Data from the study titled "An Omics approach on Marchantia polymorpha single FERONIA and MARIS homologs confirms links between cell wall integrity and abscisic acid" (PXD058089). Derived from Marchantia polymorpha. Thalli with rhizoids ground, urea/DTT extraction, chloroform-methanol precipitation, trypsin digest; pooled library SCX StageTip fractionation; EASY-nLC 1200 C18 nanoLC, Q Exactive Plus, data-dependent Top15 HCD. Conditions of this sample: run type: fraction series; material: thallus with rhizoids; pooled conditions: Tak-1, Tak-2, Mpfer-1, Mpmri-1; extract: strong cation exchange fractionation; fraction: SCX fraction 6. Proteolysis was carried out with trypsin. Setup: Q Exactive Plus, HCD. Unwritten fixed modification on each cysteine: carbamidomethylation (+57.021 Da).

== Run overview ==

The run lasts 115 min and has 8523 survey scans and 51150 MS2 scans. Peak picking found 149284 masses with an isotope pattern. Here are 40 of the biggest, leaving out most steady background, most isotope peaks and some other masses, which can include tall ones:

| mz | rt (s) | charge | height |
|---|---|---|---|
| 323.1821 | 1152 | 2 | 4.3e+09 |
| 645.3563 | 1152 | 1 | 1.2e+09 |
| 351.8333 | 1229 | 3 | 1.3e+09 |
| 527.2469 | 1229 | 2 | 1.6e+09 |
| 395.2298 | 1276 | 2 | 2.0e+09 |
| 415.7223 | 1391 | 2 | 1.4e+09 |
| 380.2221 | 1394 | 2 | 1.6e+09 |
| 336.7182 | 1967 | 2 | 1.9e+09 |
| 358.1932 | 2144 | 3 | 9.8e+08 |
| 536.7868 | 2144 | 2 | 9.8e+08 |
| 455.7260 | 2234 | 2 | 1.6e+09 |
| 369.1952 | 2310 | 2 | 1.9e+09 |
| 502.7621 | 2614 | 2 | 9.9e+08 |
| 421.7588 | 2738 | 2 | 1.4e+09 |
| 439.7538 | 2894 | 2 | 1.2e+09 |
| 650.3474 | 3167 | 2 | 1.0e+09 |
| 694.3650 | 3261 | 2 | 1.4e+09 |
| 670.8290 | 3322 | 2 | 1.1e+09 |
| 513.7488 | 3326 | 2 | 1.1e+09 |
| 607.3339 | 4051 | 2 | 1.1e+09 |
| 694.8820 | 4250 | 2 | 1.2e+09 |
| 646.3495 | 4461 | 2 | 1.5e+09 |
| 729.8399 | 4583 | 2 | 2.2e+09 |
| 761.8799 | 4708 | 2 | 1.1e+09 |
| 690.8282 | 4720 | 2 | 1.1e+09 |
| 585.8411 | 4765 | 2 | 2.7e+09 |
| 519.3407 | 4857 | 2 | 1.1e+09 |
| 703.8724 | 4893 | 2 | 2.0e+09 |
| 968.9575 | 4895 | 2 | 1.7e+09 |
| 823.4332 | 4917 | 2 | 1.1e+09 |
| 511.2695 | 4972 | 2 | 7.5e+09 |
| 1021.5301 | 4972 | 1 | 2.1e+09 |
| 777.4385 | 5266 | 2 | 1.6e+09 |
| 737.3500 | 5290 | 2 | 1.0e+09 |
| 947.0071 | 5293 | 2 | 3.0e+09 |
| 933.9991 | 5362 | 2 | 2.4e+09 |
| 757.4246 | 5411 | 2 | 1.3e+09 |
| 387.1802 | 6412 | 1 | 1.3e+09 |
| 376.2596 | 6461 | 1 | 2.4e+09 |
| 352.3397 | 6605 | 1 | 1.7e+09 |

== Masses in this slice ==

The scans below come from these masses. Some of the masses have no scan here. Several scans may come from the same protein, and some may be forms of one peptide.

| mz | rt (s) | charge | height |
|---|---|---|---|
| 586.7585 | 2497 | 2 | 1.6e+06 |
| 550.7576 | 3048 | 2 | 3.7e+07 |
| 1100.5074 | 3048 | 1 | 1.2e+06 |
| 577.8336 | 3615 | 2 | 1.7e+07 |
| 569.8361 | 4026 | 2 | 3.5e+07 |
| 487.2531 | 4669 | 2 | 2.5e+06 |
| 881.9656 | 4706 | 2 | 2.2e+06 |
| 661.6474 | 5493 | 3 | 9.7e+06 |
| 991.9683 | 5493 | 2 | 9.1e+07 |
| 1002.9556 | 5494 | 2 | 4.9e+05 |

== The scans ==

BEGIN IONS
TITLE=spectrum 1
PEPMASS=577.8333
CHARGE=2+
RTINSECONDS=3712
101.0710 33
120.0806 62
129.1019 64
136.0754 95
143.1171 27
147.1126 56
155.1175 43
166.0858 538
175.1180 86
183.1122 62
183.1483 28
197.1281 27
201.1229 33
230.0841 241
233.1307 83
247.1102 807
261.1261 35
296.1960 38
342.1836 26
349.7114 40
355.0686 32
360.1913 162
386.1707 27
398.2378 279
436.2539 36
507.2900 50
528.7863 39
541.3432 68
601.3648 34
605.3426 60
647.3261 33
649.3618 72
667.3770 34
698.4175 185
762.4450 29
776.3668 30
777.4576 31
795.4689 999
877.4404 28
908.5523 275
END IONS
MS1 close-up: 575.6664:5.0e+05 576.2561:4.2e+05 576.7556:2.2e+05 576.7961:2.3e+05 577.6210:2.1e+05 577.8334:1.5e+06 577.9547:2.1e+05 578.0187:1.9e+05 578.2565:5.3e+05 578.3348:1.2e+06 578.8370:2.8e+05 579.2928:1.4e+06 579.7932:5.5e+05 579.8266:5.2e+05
Sequences that fit:
#1 VM(+15.99)LPPGAIAAAK: high, 90%
Protein: Aminotransferase class I/classII large domain-containing protein (AXG93_4689s1670, A0A176WKI5)
Fragment matches: {"y1-H2O+": 129.1019, "y1+": 147.1126, "b2-CH4SO+": 183.1122, "y2-NH3+": 201.1229, "internal M(+15.99)L-CO": 233.1307, "b2+": 247.1102, "internal M(+15.99)L": 261.1261, "b3-CH4SO+": 296.1960, "b3-H2O+": 342.1836, "y8++": 349.7114, "b3+": 360.1913, "y9++": 398.2378, "internal PPGAI": 436.2539, "internal PPGAIA": 507.2900, "y7+": 601.3648, "y8+": 698.4175, "y9+": 795.4689, "y10+": 908.5523}

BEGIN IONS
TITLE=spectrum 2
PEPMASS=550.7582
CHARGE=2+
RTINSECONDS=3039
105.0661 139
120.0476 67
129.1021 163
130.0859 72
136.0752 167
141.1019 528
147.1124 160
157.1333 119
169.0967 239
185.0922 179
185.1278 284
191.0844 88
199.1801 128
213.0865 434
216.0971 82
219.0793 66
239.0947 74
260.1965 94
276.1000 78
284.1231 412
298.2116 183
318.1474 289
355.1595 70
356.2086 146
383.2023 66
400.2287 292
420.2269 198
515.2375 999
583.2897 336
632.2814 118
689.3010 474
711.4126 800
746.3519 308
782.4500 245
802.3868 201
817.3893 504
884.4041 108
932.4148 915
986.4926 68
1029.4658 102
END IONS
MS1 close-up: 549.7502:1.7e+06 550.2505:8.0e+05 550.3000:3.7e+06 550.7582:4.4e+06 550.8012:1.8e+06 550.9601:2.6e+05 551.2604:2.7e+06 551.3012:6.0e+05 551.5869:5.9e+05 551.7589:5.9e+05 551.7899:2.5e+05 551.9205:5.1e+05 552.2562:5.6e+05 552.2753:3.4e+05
Sequences that fit:
#1 APDAYYCLK: very high, 99%
Protein: Aminotransferase class I/classII large domain-containing protein (AXG93_4689s1670, A0A176WKI5)
Fragment matches: {"y1-H2O+": 129.1021, "y1-NH3+": 130.0859, "Y immonium": 136.0752, "a2+": 141.1019, "y1+": 147.1124, "b2+": 169.0967, "internal PD-CO": 185.0922, "internal PD": 213.0865, "y2+": 260.1965, "b3+": 284.1231, "b4+": 355.1595, "y3+": 420.2269, "y8++": 515.2375, "y4+": 583.2897, "y5+": 746.3519, "y6+": 817.3893, "y7+": 932.4148, "y8+": 1029.4658}
Likely also present: LGM(+15.99)APTIPGAR/2 at m/z 550.30, with b3+ 318.1474, y4+ 400.2287, y7+ 711.4126, y8+ 782.4500

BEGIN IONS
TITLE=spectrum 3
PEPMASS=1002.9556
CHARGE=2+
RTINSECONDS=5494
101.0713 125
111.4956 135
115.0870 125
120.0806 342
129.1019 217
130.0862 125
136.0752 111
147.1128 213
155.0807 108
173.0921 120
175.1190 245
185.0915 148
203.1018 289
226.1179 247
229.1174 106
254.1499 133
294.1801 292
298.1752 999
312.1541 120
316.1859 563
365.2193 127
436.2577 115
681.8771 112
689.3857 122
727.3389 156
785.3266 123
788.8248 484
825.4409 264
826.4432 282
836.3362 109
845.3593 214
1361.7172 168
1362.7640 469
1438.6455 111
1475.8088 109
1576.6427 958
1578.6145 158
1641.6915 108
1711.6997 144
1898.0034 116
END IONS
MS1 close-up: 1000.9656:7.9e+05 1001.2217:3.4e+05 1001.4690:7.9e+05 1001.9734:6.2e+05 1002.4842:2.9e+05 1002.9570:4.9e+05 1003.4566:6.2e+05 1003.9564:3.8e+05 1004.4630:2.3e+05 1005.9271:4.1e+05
Sequences that fit:
#1 TTILPSEDEMPAMMAAFK with a sodium ion in place of a proton (+21.982 Da) (unlocalised): low, 40%
Protein: Aminotransferase class I/classII large domain-containing protein (AXG93_4689s1670, A0A176WKI5), if the peptide is right
Fragment matches: {"F immonium": 120.0806, "y1-H2O+": 129.1019, "y1-NH3+": 130.0862, "y1+": 147.1128, "b2-H2O+": 185.0915, "b2+": 203.1018, "y2+": 294.1801, "b3-H2O+": 298.1752, "b3+": 316.1859, "y3+": 365.2193, "y4+": 436.2577, "y14++": 788.8248, "y15++": 845.3593, "y14+": 1576.6427}

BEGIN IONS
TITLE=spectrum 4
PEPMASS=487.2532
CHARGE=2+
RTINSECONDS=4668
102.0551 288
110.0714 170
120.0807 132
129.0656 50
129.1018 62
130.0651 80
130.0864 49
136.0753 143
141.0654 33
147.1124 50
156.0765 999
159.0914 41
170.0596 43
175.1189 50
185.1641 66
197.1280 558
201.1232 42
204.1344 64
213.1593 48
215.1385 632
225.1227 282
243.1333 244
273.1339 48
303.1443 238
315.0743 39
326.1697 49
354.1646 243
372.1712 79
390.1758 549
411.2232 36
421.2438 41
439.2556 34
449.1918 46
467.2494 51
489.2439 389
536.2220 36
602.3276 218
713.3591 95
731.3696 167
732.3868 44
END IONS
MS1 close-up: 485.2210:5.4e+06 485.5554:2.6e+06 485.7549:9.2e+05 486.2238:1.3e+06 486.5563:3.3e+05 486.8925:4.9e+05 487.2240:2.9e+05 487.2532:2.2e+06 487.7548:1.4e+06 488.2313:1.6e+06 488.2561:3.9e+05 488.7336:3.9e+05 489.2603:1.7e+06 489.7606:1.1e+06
Sequences that fit:
#1 ELELVSFH: very high, 99%
Protein: Aminotransferase class I/classII large domain-containing protein (AXG93_4689s1670, A0A176WKI5)
Fragment matches: {"a1+": 102.0551, "H immonium": 110.0714, "F immonium": 120.0807, "y1+": 156.0765, "internal LV-CO": 185.1641, "internal LV": 213.1593, "a2+": 215.1385, "b2-H2O+": 225.1227, "b2+": 243.1333, "y2+": 303.1443, "b3-H2O+": 354.1646, "b3+": 372.1712, "y3+": 390.1758, "b4-H2O+": 467.2494, "y4+": 489.2439, "y5+": 602.3276, "y6-H2O+": 713.3591, "y6+": 731.3696}

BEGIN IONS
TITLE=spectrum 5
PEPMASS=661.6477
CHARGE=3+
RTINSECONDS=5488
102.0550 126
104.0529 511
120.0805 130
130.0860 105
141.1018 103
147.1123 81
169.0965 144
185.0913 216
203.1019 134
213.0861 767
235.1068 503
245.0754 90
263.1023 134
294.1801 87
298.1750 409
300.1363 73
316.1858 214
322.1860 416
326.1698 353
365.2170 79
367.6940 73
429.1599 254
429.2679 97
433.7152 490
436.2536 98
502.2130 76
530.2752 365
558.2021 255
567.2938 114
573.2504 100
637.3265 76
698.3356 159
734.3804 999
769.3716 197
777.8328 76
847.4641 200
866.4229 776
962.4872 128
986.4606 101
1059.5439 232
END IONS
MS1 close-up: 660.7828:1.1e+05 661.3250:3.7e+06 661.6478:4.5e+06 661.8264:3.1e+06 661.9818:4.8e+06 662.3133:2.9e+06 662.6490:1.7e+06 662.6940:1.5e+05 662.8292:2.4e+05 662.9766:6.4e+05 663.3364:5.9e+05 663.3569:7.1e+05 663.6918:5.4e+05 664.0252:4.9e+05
Sequences that fit:
#1 TTILPSEDEMPAMMAAFK: very high, 99%
Protein: Aminotransferase class I/classII large domain-containing protein (AXG93_4689s1670, A0A176WKI5)
Fragment matches: {"E immonium": 102.0550, "M immonium": 104.0529, "F immonium": 120.0805, "y1-NH3+": 130.0860, "internal PA-CO": 141.1018, "y1+": 147.1123, "internal PA": 169.0965, "b2-H2O+": 185.0913, "b2+": 203.1019, "internal ED": 245.0754, "y2+": 294.1801, "b3-H2O+": 298.1750, "internal MPA": 300.1363, "b3+": 316.1858, "y3+": 365.2170, "internal PSED": 429.1599, "b4+": 429.2679, "y8++": 433.7152, "y4+": 436.2536, "internal PAMMA": 502.2130, "internal PSEDE": 558.2021, "y5+": 567.2938, "internal PAMMAA": 573.2504, "y6+": 698.3356, "y7+": 769.3716, "y14++": 777.8328, "y8+": 866.4229, "b9+": 986.4606}
Likely also present: DFPDLPSLDFR/2 at m/z 661.33, with b2+ 263.1023, y2+ 322.1860, y5+ 637.3265, y6+ 734.3804, y7+ 847.4641, y8+ 962.4872, y9+ 1059.5439

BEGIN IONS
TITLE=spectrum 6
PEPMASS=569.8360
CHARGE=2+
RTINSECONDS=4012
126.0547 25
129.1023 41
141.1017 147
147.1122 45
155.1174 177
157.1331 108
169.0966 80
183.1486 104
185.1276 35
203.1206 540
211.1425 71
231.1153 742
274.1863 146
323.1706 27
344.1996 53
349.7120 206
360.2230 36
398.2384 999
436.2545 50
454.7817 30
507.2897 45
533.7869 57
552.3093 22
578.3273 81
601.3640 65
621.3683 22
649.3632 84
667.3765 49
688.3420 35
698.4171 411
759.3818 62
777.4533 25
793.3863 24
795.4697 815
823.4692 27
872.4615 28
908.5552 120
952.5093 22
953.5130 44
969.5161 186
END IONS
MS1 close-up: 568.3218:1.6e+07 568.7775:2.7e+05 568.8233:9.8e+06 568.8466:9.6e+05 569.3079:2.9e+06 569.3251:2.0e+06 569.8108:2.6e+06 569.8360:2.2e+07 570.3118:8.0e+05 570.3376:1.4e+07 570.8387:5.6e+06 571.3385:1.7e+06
Against scan 1, this peptide measures about 15.99 Da lighter. Shared peaks include that scan's y1+, y7+, y8+, y8++, y9+, y9++ and y10+. Shifted by that mass: that scan's b2+ to 231.1153, b3+ to 344.1996.
Sequences that fit:
#1 VMLPPGAIAAAK: very high, 99%
Protein: Aminotransferase class I/classII large domain-containing protein (AXG93_4689s1670, A0A176WKI5)
Fragment matches: {"y1-H2O+": 129.1023, "y1+": 147.1122, "internal AI-CO": 157.1331, "internal LP-CO": 183.1486, "internal AI": 185.1276, "a2+": 203.1206, "internal LP": 211.1425, "b2+": 231.1153, "internal PPGA": 323.1706, "b3+": 344.1996, "y8++": 349.7120, "y4+": 360.2230, "y9++": 398.2384, "internal PPGAI": 436.2545, "y10++": 454.7817, "internal PPGAIA": 507.2897, "y7+": 601.3640, "y8+": 698.4171, "y9+": 795.4697, "y10+": 908.5552}

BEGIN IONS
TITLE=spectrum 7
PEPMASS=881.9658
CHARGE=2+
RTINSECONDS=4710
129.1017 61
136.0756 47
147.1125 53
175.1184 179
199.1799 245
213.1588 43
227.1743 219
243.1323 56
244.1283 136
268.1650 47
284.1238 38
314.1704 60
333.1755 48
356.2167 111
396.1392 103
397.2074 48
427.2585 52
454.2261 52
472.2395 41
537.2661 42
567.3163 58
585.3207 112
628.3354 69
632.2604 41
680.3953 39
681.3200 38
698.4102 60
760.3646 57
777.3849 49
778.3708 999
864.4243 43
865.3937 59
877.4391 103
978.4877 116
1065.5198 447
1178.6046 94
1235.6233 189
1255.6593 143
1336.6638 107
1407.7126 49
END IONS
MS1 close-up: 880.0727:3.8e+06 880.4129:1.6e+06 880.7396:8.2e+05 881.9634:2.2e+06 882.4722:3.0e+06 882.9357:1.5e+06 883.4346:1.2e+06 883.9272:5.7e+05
Sequences that fit:
#1 LLEATGISTVPGSGFGQ(+0.98)K: high, 95%
Protein: Aminotransferase class I/classII large domain-containing protein (AXG93_4689s1670, A0A176WKI5)
Fragment matches: {"y1-H2O+": 129.1017, "y1+": 147.1125, "a2+": 199.1799, "b2+": 227.1743, "internal LE": 243.1323, "internal LEA": 314.1704, "y3+": 333.1755, "b3+": 356.2167, "b4+": 427.2585, "y5+": 537.2661, "b6-H2O+": 567.3163, "b6+": 585.3207, "b7-H2O+": 680.3953, "y7+": 681.3200, "b7+": 698.4102, "y8-H2O+": 760.3646, "y8+": 778.3708, "y9+": 877.4391, "y10+": 978.4877, "y11+": 1065.5198, "y12+": 1178.6046, "y13+": 1235.6233, "y14+": 1336.6638, "y15+": 1407.7126}

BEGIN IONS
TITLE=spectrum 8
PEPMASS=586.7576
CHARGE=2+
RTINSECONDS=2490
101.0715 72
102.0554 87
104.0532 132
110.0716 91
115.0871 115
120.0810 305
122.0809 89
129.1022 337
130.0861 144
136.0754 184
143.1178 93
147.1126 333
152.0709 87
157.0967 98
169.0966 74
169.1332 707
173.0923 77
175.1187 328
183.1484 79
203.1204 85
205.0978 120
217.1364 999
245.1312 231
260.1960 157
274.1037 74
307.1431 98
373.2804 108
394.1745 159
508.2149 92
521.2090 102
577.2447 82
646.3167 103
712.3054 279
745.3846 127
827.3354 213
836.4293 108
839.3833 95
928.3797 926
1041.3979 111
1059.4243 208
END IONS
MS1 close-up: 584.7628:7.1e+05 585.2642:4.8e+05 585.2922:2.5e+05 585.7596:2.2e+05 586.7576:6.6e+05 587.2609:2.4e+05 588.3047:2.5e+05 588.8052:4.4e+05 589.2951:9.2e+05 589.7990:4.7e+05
Sequences that fit:
#1 IMTDGFNSCK: very high, 99%
Protein: Aminotransferase class I/classII large domain-containing protein (AXG93_4689s1670, A0A176WKI5)
Fragment matches: {"M immonium": 104.0532, "F immonium": 120.0810, "y1-H2O+": 129.1022, "y1-NH3+": 130.0861, "y1+": 147.1126, "internal GF": 205.0978, "a2+": 217.1364, "b2+": 245.1312, "internal TDG": 274.1037, "y2+": 307.1431, "y3+": 394.1745, "y4+": 508.2149, "y9-H2O++": 521.2090, "y6+": 712.3054, "y7+": 827.3354, "y8+": 928.3797, "y9+": 1059.4243}

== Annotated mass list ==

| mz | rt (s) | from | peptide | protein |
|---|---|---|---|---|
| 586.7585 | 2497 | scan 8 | IMTDGFNSCK | Aminotransferase class I/classII large domain-containing protein (A0A176WKI5) |
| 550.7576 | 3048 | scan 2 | APDAYYCLK | Aminotransferase class I/classII large domain-containing protein (A0A176WKI5) |
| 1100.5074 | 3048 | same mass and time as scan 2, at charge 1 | APDAYYCLK | Aminotransferase class I/classII large domain-containing protein (A0A176WKI5) |
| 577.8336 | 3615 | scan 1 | VM(+15.99)LPPGAIAAAK | Aminotransferase class I/classII large domain-containing protein (A0A176WKI5) |
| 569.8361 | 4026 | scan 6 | VMLPPGAIAAAK | Aminotransferase class I/classII large domain-containing protein (A0A176WKI5) |
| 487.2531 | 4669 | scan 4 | ELELVSFH | Aminotransferase class I/classII large domain-containing protein (A0A176WKI5) |
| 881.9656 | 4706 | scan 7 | LLEATGISTVPGSGFGQ(+0.98)K | Aminotransferase class I/classII large domain-containing protein (A0A176WKI5) |
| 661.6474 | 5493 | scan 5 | TTILPSEDEMPAMMAAFK | Aminotransferase class I/classII large domain-containing protein (A0A176WKI5) |
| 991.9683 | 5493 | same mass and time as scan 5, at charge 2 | TTILPSEDEMPAMMAAFK | Aminotransferase class I/classII large domain-containing protein (A0A176WKI5) |
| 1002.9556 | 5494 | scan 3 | TTILPSEDEMPAMMAAFK with a sodium ion in place of a proton (+21.982 Da); the site is not settled (only a guess) | Aminotransferase class I/classII large domain-containing protein (A0A176WKI5), if the peptide is right |

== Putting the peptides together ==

- Scans 1, 2, 4, 5, 6, 7 and 8: 6 peptides of Aminotransferase class I/classII large domain-containing protein (AXG93_4689s1670, A0A176WKI5). These scans cover residues 281-288, 370-379, 396-407, 412-438 and 446-463 of its 481 residues. Scan 3 may belong here too.